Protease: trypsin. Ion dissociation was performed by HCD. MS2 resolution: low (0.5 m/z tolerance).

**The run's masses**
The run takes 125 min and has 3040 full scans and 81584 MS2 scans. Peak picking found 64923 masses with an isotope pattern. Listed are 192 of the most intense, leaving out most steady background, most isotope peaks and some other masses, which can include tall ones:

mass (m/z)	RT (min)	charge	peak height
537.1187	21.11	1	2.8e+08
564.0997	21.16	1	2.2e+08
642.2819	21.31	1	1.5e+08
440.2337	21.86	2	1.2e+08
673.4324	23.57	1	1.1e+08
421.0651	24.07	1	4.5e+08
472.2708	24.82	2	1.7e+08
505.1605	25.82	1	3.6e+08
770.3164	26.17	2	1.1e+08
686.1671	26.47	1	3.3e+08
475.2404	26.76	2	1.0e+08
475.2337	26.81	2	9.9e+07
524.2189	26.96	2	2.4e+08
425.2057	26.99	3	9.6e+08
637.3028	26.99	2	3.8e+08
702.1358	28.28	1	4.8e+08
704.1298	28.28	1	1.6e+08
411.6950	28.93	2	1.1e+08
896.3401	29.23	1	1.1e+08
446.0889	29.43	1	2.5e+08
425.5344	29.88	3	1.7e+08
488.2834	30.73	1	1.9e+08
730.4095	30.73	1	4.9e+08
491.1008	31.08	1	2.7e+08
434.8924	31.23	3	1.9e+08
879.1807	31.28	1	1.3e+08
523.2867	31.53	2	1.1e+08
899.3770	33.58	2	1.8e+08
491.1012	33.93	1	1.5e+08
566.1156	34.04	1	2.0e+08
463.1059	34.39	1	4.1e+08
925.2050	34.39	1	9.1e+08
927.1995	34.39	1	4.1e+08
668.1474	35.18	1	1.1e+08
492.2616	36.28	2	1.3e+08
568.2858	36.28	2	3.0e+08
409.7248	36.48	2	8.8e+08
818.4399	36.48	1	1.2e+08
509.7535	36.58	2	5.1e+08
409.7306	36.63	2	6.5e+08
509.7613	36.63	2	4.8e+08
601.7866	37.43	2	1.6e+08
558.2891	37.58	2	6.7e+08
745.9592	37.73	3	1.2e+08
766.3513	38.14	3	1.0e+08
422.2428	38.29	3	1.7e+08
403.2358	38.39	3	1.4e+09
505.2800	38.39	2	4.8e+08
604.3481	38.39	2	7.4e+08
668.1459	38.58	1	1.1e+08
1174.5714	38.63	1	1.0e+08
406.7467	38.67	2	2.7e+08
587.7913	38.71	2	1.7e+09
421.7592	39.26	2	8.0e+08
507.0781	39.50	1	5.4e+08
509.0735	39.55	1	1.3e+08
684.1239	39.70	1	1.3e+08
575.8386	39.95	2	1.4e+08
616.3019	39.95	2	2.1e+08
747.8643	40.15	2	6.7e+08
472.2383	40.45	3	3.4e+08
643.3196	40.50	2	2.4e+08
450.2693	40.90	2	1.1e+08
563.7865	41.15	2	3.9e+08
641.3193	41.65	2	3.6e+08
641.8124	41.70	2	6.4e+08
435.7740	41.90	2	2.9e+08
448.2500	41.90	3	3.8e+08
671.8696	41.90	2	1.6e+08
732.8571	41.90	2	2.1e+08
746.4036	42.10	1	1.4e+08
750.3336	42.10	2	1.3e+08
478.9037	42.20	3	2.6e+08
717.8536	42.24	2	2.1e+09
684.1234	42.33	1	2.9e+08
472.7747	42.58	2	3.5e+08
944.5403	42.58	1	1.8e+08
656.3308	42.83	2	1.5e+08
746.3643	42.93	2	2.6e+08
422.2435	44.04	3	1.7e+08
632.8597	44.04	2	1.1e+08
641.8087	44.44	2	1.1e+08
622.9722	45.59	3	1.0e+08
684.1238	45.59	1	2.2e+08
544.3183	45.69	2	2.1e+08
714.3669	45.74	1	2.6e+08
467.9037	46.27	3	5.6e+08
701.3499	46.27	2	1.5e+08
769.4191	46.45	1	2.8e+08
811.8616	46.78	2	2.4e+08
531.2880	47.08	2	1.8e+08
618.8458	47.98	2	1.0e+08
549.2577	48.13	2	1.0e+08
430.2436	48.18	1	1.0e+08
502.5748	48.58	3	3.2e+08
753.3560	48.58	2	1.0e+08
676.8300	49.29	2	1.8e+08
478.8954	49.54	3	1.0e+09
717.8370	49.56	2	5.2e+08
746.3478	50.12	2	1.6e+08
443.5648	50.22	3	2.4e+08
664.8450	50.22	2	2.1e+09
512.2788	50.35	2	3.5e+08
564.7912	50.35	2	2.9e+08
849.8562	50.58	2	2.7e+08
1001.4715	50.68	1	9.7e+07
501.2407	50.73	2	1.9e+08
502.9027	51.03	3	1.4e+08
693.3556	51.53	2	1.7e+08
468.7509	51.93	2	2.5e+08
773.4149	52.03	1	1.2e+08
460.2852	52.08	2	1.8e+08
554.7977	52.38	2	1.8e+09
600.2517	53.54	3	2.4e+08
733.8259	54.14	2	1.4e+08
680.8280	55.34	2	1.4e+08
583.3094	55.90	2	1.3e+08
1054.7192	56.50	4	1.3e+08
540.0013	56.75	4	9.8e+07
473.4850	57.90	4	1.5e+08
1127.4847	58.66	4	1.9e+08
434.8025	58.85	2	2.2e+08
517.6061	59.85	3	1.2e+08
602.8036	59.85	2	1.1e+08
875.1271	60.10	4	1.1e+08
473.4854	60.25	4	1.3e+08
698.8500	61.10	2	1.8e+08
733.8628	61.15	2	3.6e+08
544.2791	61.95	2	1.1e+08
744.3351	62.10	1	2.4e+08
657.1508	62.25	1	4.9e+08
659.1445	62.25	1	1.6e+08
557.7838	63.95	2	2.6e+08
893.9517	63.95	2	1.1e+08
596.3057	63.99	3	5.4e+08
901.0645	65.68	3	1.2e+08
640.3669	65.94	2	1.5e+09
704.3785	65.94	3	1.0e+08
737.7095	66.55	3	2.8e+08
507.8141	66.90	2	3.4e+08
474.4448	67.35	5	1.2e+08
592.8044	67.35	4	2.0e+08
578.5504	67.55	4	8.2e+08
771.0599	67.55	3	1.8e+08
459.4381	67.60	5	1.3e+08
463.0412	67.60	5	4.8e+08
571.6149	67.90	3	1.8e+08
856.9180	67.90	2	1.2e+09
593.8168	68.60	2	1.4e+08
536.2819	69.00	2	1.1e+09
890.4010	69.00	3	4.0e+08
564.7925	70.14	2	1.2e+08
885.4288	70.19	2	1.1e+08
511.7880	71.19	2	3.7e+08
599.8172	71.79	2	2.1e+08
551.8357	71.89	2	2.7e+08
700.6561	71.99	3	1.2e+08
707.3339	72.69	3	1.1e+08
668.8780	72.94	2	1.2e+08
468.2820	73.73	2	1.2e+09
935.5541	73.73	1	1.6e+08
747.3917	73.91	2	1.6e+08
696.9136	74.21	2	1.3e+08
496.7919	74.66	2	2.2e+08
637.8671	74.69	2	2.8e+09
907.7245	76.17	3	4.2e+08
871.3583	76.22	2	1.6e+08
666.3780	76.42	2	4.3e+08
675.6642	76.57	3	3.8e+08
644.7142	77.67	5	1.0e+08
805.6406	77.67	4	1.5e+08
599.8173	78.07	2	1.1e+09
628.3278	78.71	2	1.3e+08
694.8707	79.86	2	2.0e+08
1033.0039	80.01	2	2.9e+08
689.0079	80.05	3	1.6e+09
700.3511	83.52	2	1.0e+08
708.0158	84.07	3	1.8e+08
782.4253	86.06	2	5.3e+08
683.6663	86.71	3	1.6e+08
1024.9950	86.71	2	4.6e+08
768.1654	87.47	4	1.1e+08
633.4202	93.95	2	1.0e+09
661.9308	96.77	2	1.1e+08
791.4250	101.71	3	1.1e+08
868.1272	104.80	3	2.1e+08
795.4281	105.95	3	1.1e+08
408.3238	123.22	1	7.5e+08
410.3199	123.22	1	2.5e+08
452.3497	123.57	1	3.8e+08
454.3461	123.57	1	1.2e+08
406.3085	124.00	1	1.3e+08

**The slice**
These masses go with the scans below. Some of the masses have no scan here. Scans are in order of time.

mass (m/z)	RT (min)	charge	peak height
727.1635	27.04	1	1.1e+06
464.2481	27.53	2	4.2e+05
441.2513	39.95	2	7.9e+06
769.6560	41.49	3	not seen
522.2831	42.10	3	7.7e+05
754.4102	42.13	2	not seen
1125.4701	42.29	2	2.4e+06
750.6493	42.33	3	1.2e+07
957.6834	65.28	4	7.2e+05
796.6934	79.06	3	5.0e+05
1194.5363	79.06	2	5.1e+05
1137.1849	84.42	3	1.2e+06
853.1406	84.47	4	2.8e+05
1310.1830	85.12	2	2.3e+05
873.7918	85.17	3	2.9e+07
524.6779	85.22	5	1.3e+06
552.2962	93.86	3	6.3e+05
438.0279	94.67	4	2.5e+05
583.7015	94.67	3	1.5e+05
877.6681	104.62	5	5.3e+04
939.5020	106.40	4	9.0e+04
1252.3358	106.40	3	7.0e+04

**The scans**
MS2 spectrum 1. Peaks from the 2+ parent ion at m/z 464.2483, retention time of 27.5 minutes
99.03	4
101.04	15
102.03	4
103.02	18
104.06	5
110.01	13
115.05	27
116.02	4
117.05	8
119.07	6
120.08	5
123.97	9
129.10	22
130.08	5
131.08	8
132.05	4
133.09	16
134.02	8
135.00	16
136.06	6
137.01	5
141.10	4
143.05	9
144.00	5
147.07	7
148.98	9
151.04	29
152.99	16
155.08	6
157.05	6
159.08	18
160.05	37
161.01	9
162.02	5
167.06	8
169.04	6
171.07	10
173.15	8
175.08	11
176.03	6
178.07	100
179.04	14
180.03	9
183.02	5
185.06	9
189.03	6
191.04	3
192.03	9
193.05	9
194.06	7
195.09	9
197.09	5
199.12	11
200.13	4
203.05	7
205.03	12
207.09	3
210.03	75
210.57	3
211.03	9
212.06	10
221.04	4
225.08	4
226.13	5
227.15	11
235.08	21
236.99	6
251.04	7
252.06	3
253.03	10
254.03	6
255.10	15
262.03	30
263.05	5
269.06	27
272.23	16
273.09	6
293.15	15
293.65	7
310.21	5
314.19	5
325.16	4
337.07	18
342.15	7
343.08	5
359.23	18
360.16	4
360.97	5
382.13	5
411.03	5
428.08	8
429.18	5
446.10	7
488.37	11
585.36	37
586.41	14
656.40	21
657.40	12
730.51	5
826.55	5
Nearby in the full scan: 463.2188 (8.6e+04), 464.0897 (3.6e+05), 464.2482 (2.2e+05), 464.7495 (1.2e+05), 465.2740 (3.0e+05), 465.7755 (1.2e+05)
What each peak is: {"a2+": 131.08, "b2-H2O+": 141.10, "b2+": 159.08, "y1+": 175.08, "y2+ or b3+": 272.23, "b4-H2O+": 325.16, "y3+": 359.23, "y3+ isotope": 360.16, "y4+": 488.37, "y5+": 585.36, "y5+ isotope": 586.41, "y6+ or b7+": 656.40, "y8+": 826.55}
Best candidate: TGLAPESPR - probable

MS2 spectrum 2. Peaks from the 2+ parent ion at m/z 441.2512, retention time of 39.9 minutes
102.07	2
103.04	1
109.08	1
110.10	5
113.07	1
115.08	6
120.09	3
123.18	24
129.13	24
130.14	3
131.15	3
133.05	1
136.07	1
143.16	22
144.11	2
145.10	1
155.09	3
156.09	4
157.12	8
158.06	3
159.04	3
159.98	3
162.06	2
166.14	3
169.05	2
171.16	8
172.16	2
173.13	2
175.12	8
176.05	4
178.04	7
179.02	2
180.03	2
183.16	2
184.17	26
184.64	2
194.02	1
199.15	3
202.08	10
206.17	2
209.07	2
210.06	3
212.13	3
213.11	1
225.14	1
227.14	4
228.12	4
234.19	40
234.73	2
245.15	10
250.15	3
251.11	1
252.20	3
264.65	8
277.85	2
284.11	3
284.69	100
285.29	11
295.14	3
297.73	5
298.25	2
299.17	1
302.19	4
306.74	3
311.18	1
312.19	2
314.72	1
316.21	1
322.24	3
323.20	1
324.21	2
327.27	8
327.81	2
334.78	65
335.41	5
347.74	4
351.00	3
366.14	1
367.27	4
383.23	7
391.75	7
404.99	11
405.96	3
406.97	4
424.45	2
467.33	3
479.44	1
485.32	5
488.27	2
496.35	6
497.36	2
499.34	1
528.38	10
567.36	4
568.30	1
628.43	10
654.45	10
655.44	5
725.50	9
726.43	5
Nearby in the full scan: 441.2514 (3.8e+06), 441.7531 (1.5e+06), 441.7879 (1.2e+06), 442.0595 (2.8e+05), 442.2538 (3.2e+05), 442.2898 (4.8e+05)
What each peak is: {"immonium H": 110.10, "a2+": 129.13, "b2+": 157.12, "y1+": 175.12, "b3-H2O+": 210.06, "b3+": 228.12, "y2-NH3+": 295.14, "y3+": 383.23, "y4+": 496.35, "y4+ isotope": 497.36, "y5+": 567.36, "y5+ isotope": 568.30, "y6+": 654.45, "y6+ isotope": 655.44, "y7+": 725.50}
Best candidate: GVASALAHR - probable

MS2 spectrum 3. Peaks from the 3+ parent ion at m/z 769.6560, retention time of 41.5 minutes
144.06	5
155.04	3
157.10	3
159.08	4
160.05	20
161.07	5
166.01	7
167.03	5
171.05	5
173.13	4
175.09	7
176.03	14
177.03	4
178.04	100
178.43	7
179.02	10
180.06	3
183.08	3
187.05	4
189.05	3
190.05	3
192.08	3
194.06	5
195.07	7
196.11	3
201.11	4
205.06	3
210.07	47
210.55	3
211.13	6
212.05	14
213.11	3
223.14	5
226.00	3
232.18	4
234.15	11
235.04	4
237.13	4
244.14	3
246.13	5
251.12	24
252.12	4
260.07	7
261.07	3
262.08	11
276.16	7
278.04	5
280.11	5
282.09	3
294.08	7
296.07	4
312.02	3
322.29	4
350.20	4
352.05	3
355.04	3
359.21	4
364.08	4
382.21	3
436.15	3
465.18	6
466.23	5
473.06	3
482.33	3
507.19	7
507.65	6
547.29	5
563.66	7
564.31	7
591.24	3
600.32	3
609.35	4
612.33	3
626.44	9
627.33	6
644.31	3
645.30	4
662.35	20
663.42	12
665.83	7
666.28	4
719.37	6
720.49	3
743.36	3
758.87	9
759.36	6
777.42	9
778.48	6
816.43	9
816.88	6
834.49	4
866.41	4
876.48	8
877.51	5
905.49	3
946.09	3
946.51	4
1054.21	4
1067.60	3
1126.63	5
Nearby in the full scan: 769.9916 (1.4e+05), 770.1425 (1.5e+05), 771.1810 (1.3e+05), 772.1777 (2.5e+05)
What each peak is: {"immonium W": 159.08, "a2+": 173.13, "y1+": 175.09, "b2+": 201.11, "y2+": 276.16, "y4+": 591.24, "y5+": 662.35, "y6+": 719.37, "y6+ isotope": 720.49, "y14++": 758.87, "y15++ or y7-H2O+": 816.43, "y8+": 905.49}
Best candidate: LSTDC(cam)VDADGSSH(cam)ADGAEWTR - unlikely

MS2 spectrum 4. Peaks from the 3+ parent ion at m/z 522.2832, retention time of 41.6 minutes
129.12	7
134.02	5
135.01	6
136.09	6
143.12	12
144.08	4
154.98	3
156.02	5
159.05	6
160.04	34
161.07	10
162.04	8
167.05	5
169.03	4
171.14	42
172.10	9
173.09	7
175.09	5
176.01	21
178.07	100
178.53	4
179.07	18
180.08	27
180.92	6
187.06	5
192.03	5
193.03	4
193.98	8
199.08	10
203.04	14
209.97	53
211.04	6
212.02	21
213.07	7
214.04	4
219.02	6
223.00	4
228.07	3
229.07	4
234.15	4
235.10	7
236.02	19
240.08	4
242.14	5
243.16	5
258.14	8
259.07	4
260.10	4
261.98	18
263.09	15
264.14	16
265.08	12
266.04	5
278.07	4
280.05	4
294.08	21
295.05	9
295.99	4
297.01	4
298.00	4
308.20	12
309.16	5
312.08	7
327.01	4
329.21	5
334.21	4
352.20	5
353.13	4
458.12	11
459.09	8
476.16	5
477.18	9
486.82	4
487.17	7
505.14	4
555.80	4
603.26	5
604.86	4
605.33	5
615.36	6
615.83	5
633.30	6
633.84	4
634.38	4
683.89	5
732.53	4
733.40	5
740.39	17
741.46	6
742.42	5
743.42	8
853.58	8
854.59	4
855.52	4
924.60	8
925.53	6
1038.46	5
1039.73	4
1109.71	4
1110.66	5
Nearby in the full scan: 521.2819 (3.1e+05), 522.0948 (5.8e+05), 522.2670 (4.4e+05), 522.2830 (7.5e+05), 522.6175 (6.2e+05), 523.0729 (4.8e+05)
What each peak is: {"immonium Y": 136.09, "y1+": 156.02, "y2++": 160.04, "a2+": 171.14, "b2+": 199.08, "b6++": 264.14, "y3-NH3+": 458.12, "y10++": 604.86, "y12++": 683.89, "y5+": 740.39, "y5+ isotope": 741.46, "y6+": 853.58, "y6+ isotope": 854.59, "y7+": 924.60, "y7+ isotope": 925.53, "y8+": 1038.46, "y9+": 1109.71}
Best candidate: VVTGVANALAH(cam)RYH - possible; alternatively VVTGVANALAHRYH(cam) - unlikely
Too few site-determining ions to place the modification firmly.

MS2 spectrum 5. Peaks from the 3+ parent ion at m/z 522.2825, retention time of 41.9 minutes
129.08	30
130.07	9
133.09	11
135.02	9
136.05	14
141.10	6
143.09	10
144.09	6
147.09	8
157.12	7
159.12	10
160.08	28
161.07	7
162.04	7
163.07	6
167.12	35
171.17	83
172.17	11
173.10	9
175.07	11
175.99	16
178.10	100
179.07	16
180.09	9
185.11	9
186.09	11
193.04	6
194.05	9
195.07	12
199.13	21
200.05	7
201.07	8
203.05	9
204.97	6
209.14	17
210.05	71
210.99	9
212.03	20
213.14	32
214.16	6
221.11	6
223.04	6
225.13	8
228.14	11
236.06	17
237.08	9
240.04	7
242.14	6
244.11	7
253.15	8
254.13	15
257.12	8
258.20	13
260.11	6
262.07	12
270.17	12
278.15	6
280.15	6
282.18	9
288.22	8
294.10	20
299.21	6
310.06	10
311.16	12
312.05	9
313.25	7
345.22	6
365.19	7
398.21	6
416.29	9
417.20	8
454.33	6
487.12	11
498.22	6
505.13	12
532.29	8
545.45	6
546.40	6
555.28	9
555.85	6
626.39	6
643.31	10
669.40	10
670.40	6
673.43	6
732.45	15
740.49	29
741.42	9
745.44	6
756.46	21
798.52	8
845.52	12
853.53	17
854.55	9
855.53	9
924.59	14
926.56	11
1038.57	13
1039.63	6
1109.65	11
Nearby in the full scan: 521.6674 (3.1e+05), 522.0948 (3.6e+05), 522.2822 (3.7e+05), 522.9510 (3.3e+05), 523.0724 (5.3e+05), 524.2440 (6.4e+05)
What each peak is: {"immonium Y": 136.05, "a2+": 171.17, "b2+": 199.13, "y1+": 213.14, "y3+": 532.29, "y9++": 555.28, "y4+": 669.40, "y5+": 740.49, "y5+ isotope": 741.42, "y6+": 853.53, "y6+ isotope": 854.55, "y7+": 924.59, "y8+": 1038.57, "y8+ isotope": 1039.63, "y9+": 1109.65}
Best candidate: VVTGVANALAHRYH(cam) - likely

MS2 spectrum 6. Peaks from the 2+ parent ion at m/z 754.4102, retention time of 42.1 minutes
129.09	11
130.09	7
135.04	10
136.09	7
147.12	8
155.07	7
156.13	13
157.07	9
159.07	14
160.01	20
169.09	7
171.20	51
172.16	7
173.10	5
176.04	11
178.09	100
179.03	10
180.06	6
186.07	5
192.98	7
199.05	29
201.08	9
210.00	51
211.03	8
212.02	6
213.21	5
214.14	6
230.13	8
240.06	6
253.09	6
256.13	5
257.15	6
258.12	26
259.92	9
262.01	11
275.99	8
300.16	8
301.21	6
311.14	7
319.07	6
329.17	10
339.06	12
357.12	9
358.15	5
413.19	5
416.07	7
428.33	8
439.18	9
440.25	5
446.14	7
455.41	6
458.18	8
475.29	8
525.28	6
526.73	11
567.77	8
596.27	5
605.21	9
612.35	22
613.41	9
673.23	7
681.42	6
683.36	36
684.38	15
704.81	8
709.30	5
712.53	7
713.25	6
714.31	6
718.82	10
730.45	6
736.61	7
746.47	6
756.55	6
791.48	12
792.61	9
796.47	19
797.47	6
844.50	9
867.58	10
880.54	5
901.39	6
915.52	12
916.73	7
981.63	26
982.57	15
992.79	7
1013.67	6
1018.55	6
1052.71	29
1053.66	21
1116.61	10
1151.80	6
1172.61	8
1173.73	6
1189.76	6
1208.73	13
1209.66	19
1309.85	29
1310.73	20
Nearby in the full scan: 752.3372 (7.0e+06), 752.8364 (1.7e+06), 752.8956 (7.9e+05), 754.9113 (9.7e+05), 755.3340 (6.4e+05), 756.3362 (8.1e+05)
What each peak is: {"y1+": 156.13, "a2+": 171.20, "b2+": 199.05, "b3+": 300.16, "y2+": 319.07, "a4+": 329.17, "b4-H2O+": 339.06, "b4+": 357.12, "a5+": 428.33, "y3-NH3+": 458.18, "y3+": 475.29, "y9++": 526.73, "y11++": 605.21, "y4+": 612.35, "y4+ isotope": 613.41, "y5+": 683.36, "y5+ isotope": 684.38, "b8+": 712.53, "y6+": 796.47, "y6+ isotope": 797.47, "y7+": 867.58, "y8+": 981.63, "y8+ isotope": 982.57, "y9+": 1052.71, "y9+ isotope": 1053.66, "y10+": 1151.80, "b12-NH3+": 1172.61, "b12-NH3+ isotope": 1173.73, "b12+": 1189.76, "y11+": 1208.73, "y12+": 1309.85, "y12+ isotope": 1310.73}
Best candidate: VVTGVANALAHRYH - confident

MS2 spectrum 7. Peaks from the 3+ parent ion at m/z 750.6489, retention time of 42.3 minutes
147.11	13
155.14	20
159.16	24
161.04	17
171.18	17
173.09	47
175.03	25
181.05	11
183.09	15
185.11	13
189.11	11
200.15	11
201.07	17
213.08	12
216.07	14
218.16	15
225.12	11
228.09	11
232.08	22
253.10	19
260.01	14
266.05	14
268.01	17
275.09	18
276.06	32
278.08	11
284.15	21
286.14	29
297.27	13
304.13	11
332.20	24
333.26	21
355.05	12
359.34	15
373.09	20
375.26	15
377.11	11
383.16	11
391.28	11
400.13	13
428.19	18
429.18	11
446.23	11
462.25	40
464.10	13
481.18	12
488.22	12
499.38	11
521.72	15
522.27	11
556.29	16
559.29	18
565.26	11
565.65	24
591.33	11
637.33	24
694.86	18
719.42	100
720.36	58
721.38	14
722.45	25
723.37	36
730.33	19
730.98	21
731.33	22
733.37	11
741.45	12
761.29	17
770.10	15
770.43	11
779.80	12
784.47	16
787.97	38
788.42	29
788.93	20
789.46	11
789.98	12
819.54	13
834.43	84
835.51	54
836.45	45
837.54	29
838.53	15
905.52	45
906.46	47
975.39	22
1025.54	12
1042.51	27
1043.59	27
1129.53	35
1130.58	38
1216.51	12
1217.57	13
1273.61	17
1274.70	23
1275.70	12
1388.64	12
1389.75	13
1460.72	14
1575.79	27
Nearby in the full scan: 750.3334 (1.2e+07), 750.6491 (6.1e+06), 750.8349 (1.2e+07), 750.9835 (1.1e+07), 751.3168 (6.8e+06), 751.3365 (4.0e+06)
What each peak is: {"immonium W": 159.16, "a2+": 173.09, "y1+": 175.03, "b2-H2O+": 183.09, "b2+": 201.07, "y2+": 276.06, "b3-H2O+": 284.15, "y3+": 462.25, "y9++": 521.72, "b5-H2O+": 559.29, "y10++": 565.26, "y4+": 591.33, "y12++": 637.33, "y13++": 694.86, "y6+": 719.42, "y6+ isotope": 720.36, "y14++": 730.33, "y15++": 787.97, "y7+": 834.43, "y7+ isotope": 835.51, "y8+": 905.52, "y19++ or y9-NH3+": 1025.54, "y9+": 1042.51, "y10+": 1129.53, "y11+": 1216.51, "y12+": 1273.61, "y13+": 1388.64, "y13+ isotope": 1389.75}
Best candidate: LSTDC(cam)VDADGSSHADGAEWTR - confident

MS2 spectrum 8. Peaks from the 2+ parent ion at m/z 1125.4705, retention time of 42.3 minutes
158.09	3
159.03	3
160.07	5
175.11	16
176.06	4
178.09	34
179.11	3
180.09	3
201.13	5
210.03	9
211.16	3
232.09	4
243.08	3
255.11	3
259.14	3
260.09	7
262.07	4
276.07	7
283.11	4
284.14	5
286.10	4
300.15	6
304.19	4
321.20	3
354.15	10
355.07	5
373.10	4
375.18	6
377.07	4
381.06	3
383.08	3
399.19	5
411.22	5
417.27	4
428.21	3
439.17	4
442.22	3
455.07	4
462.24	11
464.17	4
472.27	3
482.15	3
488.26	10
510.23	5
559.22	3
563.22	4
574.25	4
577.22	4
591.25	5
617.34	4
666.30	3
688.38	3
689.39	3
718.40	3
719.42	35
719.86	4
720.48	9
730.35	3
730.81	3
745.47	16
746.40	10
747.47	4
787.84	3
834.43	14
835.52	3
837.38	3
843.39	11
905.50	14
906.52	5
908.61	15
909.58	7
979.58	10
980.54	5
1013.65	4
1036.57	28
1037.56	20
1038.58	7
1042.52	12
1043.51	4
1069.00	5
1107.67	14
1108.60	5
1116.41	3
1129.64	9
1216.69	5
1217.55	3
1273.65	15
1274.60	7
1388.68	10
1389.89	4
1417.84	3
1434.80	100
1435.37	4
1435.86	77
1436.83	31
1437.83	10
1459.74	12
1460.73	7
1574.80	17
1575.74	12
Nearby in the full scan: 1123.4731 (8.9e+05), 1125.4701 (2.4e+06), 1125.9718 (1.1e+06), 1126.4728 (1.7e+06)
The same neutral mass as scan 7, in a different charge state and at about the same time. The peaks in common include scan 7's y7+, y8+, y9+, y10+, y11+, y12+, y13+ and y14++.
What each peak is: {"y1-NH3+": 158.09, "y1+": 175.11, "b2+": 201.13, "y2-NH3+": 259.14, "b3-H2O+": 284.14, "b4-H2O+": 399.19, "b4+": 417.27, "y3+": 462.24, "b5-H2O+": 559.22, "y4-NH3+": 574.25, "b5+": 577.22, "y4+": 591.25, "y6+": 719.42, "y14++": 730.35, "y7+": 834.43, "y7+ isotope": 835.52, "y8+": 905.50, "y8+ isotope": 906.52, "y17-H2O++": 908.61, "y9+": 1042.52, "y9+ isotope": 1043.51, "y20++": 1069.00, "y10+": 1129.64, "y11+": 1216.69, "y11+ isotope": 1217.55, "y12+": 1273.65, "y12+ isotope": 1274.60, "y13+": 1388.68, "y14+": 1459.74, "y14+ isotope": 1460.73, "y15+": 1574.80, "y15+ isotope": 1575.74}
Best candidate: LSTDC(cam)VDADGSSHADGAEWTR - confident

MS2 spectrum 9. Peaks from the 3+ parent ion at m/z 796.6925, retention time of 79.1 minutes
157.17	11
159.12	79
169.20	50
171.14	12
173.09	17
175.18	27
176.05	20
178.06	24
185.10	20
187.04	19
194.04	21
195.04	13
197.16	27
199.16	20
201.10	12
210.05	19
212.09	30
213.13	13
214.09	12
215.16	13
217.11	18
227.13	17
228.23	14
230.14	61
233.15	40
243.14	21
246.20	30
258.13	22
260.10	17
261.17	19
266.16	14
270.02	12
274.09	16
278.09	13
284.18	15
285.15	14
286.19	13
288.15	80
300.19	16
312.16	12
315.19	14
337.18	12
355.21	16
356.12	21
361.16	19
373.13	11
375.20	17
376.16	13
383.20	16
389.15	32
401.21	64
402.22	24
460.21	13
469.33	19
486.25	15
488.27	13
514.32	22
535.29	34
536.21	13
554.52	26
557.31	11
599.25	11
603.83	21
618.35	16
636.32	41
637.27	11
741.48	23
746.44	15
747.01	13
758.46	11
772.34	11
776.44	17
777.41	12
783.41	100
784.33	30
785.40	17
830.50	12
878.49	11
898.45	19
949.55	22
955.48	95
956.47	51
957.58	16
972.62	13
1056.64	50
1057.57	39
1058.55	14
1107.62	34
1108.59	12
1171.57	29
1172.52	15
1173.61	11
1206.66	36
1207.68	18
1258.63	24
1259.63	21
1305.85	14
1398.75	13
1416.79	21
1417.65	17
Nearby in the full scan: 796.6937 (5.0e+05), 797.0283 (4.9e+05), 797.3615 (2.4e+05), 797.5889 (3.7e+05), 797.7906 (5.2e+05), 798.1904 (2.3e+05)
What each peak is: {"y1-H2O+": 157.17, "b2+": 159.12, "y1+": 175.18, "y2+": 246.20, "b3+": 288.15, "y3+": 375.20, "b4-H2O+": 383.20, "b4+": 401.21, "b4+ isotope": 402.22, "b5+": 514.32, "y4+": 535.29, "y4+ isotope": 536.21, "y5-H2O+": 618.35, "y5+": 636.32, "y5+ isotope": 637.27, "b7-H2O+ or y14++": 758.46, "b7+": 776.44, "y6+": 783.41, "y6+ isotope": 784.33, "y7+": 898.45, "y8+": 955.48, "y8+ isotope": 956.47, "b9+": 972.62, "y9+": 1056.64, "y9+ isotope": 1057.57, "b21++": 1107.62, "y10+": 1171.57, "y10+ isotope": 1172.52, "y11+": 1258.63, "y11+ isotope": 1259.63}
Best candidate: TGELIFDPVSASDTGDFTC(cam)EAR - confident

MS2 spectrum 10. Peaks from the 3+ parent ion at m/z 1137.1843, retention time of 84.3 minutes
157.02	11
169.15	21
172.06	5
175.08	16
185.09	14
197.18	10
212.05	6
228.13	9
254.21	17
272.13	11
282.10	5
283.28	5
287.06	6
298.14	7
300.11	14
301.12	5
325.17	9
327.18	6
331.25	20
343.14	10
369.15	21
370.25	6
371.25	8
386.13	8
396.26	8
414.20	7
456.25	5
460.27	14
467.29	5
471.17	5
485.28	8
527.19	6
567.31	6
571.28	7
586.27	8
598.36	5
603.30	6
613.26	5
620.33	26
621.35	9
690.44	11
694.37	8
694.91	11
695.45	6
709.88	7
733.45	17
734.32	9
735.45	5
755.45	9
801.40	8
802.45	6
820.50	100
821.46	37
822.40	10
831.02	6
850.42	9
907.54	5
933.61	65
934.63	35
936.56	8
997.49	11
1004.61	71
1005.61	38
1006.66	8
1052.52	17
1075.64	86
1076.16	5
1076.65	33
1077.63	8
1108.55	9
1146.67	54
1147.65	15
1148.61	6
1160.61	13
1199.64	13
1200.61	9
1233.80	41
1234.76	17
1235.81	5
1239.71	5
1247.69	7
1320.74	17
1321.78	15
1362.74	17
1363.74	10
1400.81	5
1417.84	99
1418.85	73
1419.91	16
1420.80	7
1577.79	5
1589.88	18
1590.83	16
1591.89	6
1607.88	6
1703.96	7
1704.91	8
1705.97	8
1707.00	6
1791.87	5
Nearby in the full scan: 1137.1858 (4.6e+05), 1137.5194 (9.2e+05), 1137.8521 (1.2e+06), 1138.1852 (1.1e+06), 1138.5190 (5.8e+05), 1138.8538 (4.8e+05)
What each peak is: {"y1+ or a2+": 175.08, "b2-H2O+": 185.09, "a3+": 272.13, "b3-H2O+": 282.10, "b3+": 300.11, "y3+": 331.25, "a4+": 371.25, "b5+": 456.25, "y4+": 460.27, "y8++": 467.29, "b6+": 571.28, "y5-NH3+": 603.30, "y5+": 620.33, "y5+ isotope": 621.35, "y6+": 733.45, "y6+ isotope": 734.32, "b8+": 755.45, "y7+": 820.50, "y7+ isotope": 821.46, "y8+": 933.61, "y8+ isotope": 934.63, "y9+": 1004.61, "y9+ isotope": 1005.61, "b10+": 1052.52, "y10+": 1075.64, "y32+++": 1108.55, "y11+": 1146.67, "y11+ isotope": 1147.65, "b11+": 1199.64, "b11+ isotope": 1200.61, "y12+": 1233.80, "y12+ isotope": 1234.76, "y13+": 1320.74, "y13+ isotope": 1321.78, "b12+": 1362.74, "y14-NH3+": 1400.81, "y14+": 1417.84, "y14+ isotope": 1418.85, "y16+": 1589.88, "y16+ isotope": 1590.83, "b15+": 1607.88, "y17+": 1703.96, "y17+ isotope": 1704.91}
Best candidate: SDPVGDLAHC(cam)FYSGTVNGDPSSAAALSLC(cam)EGVR - confident

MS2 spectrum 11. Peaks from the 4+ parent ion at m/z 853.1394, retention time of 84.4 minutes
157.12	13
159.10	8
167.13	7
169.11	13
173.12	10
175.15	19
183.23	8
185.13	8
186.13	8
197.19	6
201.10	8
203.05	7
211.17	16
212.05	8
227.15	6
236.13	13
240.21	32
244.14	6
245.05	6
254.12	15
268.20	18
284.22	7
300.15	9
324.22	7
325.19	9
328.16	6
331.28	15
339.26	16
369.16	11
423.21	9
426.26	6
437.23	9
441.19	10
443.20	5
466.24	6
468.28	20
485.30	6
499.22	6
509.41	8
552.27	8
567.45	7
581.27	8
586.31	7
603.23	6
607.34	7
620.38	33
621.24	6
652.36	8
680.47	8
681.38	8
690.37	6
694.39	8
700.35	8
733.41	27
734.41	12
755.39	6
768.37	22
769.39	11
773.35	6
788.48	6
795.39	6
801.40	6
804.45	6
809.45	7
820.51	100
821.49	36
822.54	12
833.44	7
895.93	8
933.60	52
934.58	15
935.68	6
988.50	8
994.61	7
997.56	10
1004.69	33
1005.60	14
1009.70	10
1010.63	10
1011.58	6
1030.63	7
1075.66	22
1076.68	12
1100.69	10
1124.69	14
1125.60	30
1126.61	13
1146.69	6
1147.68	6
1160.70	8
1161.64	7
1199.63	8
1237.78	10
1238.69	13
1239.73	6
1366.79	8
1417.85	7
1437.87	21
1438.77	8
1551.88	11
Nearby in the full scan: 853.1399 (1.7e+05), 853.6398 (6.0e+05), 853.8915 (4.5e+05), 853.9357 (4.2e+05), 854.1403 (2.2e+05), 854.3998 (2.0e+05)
The same neutral mass as scan 10, at another charge and at about the same time. Shared peaks include that scan's y5+, y6+, y7+, y8+, y9+, y10+, y11+ and y14+.
What each peak is: {"y1+ or a2+": 175.15, "b2-H2O+": 185.13, "b2+": 203.05, "b3+": 300.15, "y3+": 331.28, "y5+": 620.38, "y5+ isotope": 621.24, "y6+": 733.41, "y6+ isotope": 734.41, "b8+": 755.39, "b15++": 804.45, "y7+": 820.51, "y7+ isotope": 821.49, "y8+": 933.60, "y8+ isotope": 934.58, "y9+": 1004.69, "y9+ isotope": 1005.60, "y10+": 1075.66, "y10+ isotope": 1076.68, "y11+": 1146.69, "b11+": 1199.63, "y14+": 1417.85}
Best candidate: SDPVGDLAHC(cam)FYSGTVNGDPSSAAALSLC(cam)EGVR - confident

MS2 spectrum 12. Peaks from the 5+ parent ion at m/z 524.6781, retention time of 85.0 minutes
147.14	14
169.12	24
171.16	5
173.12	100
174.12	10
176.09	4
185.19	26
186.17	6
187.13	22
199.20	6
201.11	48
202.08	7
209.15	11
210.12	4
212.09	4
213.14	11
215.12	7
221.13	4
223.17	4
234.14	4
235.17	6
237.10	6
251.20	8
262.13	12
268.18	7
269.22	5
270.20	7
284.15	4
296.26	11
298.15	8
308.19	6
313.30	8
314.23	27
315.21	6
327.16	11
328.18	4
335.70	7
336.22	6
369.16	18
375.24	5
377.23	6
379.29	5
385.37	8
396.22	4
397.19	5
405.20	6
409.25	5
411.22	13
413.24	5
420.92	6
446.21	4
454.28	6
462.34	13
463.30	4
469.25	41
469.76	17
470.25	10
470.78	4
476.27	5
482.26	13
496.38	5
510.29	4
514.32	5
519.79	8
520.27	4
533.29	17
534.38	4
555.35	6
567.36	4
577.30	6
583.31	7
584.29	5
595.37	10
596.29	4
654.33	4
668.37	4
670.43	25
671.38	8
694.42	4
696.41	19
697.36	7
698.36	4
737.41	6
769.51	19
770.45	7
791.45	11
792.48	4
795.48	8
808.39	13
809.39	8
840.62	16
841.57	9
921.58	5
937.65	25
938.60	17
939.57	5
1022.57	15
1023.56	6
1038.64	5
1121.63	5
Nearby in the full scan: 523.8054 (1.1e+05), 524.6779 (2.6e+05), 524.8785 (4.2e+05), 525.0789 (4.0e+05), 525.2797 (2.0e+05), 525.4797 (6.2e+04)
What each peak is: {"y1+": 147.14, "a2+": 173.12, "b2+": 201.11, "y2+": 262.13, "b3-H2O+": 296.26, "b3+": 314.23, "y3+": 375.24, "b4+": 413.24, "y4+": 462.34, "y4+ isotope": 463.30, "y9++": 469.25, "b5-H2O+": 496.38, "b5+": 514.32, "y10++": 519.79, "y5+": 533.29, "y5+ isotope": 534.38, "y6+": 670.43, "y6+ isotope": 671.38, "y7+": 769.51, "y7+ isotope": 770.45, "b14++": 791.45, "y8+": 840.62, "y8+ isotope": 841.57, "y9+": 937.65, "y9+ isotope": 938.60, "y10+": 1038.64}
Best candidate: SLLVTLAC(cam)HLPNDFTPAVHASLDK - confident

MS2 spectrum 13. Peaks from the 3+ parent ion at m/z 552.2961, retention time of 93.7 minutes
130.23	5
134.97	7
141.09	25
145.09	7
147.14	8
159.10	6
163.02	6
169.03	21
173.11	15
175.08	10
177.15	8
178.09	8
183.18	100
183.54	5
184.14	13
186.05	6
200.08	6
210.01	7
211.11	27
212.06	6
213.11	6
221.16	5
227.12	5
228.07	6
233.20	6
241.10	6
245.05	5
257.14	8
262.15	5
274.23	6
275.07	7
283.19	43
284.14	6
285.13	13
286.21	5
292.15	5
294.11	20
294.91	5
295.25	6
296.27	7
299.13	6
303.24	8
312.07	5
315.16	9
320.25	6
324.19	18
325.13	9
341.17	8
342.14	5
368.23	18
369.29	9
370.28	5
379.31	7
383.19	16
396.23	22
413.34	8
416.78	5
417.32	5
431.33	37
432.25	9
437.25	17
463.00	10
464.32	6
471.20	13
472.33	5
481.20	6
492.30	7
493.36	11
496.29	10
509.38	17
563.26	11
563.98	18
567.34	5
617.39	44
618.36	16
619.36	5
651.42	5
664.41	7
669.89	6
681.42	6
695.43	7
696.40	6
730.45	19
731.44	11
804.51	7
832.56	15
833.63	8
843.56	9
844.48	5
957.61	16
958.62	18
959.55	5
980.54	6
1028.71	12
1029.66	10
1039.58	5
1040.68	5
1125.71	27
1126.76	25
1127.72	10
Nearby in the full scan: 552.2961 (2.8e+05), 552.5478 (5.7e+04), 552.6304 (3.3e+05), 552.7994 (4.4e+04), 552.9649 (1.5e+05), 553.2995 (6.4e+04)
What each peak is: {"a2+": 145.09, "y1+": 147.14, "immonium W": 159.10, "b2+": 173.11, "a3+": 292.15, "y2+": 294.11, "b3+": 320.25, "y3-H2O+": 413.34, "b4+": 417.32, "y3+": 431.33, "y3+ isotope": 432.25, "y9++": 563.26, "y4+": 617.39, "y4+ isotope": 618.36, "b12++": 681.42, "y5+": 730.45, "y5+ isotope": 731.44, "y6+": 843.56, "y6+ isotope": 844.48, "y7+": 957.61, "y8+": 1028.71, "y9+": 1125.71}
Best candidate: DGFPIPANIIWHFK - confident

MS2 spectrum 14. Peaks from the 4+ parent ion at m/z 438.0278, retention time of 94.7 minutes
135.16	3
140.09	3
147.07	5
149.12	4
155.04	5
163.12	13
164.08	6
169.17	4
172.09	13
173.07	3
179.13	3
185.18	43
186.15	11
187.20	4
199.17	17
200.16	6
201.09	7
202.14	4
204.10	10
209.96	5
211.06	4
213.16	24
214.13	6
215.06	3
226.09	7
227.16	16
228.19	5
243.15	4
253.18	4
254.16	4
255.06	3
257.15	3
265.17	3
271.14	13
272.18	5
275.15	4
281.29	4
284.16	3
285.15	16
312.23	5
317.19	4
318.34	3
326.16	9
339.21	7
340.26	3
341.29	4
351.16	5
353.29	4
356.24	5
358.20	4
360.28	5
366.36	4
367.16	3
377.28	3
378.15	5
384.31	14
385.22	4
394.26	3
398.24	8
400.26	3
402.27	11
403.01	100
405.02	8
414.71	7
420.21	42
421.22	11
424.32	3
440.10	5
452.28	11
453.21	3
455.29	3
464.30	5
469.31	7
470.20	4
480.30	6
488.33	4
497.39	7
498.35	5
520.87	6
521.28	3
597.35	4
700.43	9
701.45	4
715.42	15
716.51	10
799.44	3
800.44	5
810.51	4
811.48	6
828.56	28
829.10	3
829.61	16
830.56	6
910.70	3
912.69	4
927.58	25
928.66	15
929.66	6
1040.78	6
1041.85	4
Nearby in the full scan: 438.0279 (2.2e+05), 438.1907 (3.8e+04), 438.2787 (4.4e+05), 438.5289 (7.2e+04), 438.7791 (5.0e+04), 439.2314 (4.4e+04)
What each peak is: {"y1+": 147.07, "a2+": 199.17, "y2+": 204.10, "b2+": 227.16, "b3+": 284.16, "y3+": 351.16, "b4+": 398.24, "b8-H2O++": 403.01, "b9-H2O++": 452.28, "y8++": 464.30, "b5-NH3+": 480.30, "y4+": 488.33, "b5+": 497.39, "y9++": 520.87, "b13++": 700.43, "y6+": 715.42, "y7-NH3+": 811.48, "y7+": 828.56, "y8+": 927.58, "y8+ isotope": 928.66}
Best candidate: LLGNVLVIVLARHFGK - confident

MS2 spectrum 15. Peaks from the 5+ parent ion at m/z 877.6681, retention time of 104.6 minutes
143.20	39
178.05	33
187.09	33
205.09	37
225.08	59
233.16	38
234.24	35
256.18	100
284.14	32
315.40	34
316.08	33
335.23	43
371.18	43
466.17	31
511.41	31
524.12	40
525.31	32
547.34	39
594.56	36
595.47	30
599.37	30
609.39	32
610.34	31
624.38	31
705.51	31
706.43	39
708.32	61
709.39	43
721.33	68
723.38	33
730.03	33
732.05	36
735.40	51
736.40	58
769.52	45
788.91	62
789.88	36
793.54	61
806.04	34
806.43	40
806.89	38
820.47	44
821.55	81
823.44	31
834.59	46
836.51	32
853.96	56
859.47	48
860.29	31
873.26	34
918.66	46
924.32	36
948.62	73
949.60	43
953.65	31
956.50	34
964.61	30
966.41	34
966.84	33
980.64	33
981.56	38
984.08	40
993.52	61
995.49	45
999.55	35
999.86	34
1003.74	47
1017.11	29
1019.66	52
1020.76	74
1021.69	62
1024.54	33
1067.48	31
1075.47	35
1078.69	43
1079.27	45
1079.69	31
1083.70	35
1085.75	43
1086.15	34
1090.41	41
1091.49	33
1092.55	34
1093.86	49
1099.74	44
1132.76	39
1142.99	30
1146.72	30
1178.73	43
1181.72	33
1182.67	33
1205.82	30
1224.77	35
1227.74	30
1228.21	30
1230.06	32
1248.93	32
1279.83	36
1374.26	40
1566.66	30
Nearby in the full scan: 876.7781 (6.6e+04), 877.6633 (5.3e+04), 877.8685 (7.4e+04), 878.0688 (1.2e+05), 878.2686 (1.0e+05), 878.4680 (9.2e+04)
What each peak is: {"a1+": 143.20, "y2+": 234.24, "a2+": 256.18, "y3+": 335.23, "b9++": 511.41, "y5+": 547.34, "y7+": 735.40, "b14++": 820.47, "b7+": 821.55, "y8+": 834.59, "y9+": 948.62, "y9+ isotope": 949.60, "y10+": 1019.66, "y21++": 1099.74, "y11+": 1132.76, "b20++": 1142.99, "b11+": 1205.82, "b22++": 1227.74, "y12+": 1279.83}
Best candidate: (cam)-LLSHSLLVTLAC(cam)HHPSDFTPAVHASLDKFLANVSTVLTSK - unlikely; alternatively LLSH(cam)SLLVTLAC(cam)HHPSDFTPAVHASLDKFLANVSTVLTSK - unlikely
Too few site-determining ions to place the modification firmly.

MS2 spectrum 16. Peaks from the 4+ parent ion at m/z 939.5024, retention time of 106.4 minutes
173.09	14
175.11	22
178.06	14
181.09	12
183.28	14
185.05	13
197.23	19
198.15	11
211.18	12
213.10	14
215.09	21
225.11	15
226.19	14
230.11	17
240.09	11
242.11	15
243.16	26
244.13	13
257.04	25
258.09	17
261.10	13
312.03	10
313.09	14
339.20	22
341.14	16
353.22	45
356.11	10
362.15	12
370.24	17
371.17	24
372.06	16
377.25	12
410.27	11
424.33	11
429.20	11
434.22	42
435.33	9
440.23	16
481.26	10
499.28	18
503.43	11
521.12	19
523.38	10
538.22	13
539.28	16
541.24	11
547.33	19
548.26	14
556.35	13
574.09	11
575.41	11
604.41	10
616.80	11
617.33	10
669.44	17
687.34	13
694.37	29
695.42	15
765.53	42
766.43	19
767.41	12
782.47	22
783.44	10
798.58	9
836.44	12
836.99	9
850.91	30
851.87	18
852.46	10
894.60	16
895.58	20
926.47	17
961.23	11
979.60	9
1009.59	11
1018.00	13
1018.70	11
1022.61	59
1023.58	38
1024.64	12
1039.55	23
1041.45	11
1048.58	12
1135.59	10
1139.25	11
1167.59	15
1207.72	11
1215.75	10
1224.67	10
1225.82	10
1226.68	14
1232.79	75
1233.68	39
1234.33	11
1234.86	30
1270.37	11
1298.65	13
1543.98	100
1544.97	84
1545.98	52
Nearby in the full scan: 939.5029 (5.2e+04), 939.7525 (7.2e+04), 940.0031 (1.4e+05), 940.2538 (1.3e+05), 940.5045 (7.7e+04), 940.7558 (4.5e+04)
What each peak is: {"y1+": 175.11, "a2+": 215.09, "b2-H2O+": 225.11, "b2+": 243.16, "b3-H2O+": 353.22, "b3+": 371.17, "y3+": 377.25, "y4+": 434.22, "y4+ isotope": 435.33, "b4-H2O+": 481.26, "b4+": 499.28, "y5+": 547.33, "y6+": 694.37, "y6+ isotope": 695.42, "y7+": 765.53, "y7+ isotope": 766.43, "y8+": 894.60, "b8+": 926.47, "y9+": 1022.61, "y9+ isotope": 1023.58, "b9+": 1039.55, "y10+": 1135.59, "b10+": 1167.59, "y11+": 1232.79, "y11+ isotope": 1233.68, "y14+": 1543.98, "y14+ isotope": 1544.97}
Best candidate: ELQQPQDSLQLSLGNALFTKPTLPIQEAFLGAMR - confident

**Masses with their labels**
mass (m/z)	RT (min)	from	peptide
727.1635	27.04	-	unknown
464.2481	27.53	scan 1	TGLAPESPR
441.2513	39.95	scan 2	GVASALAHR
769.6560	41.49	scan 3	LSTDC(cam)VDADGSSH(cam)ADGAEWTR (only a guess)
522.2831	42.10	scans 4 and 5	VVTGVANALAHRYH(cam) (uncertain)
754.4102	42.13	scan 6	VVTGVANALAHRYH
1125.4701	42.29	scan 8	LSTDC(cam)VDADGSSHADGAEWTR
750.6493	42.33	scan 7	LSTDC(cam)VDADGSSHADGAEWTR
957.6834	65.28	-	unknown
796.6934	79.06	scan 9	TGELIFDPVSASDTGDFTC(cam)EAR
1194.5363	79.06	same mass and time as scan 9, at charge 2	TGELIFDPVSASDTGDFTC(cam)EAR
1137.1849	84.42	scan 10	SDPVGDLAHC(cam)FYSGTVNGDPSSAAALSLC(cam)EGVR
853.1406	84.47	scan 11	SDPVGDLAHC(cam)FYSGTVNGDPSSAAALSLC(cam)EGVR
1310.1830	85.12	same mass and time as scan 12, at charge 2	SLLVTLAC(cam)HLPNDFTPAVHASLDK
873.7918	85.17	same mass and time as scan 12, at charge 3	SLLVTLAC(cam)HLPNDFTPAVHASLDK
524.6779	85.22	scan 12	SLLVTLAC(cam)HLPNDFTPAVHASLDK
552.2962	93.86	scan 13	DGFPIPANIIWHFK
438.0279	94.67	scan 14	LLGNVLVIVLARHFGK
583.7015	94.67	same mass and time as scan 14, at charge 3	LLGNVLVIVLARHFGK
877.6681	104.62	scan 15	(cam)-LLSHSLLVTLAC(cam)HHPSDFTPAVHASLDKFLANVSTVLTSK (only a guess)
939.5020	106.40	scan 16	ELQQPQDSLQLSLGNALFTKPTLPIQEAFLGAMR
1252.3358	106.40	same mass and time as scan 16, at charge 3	ELQQPQDSLQLSLGNALFTKPTLPIQEAFLGAMR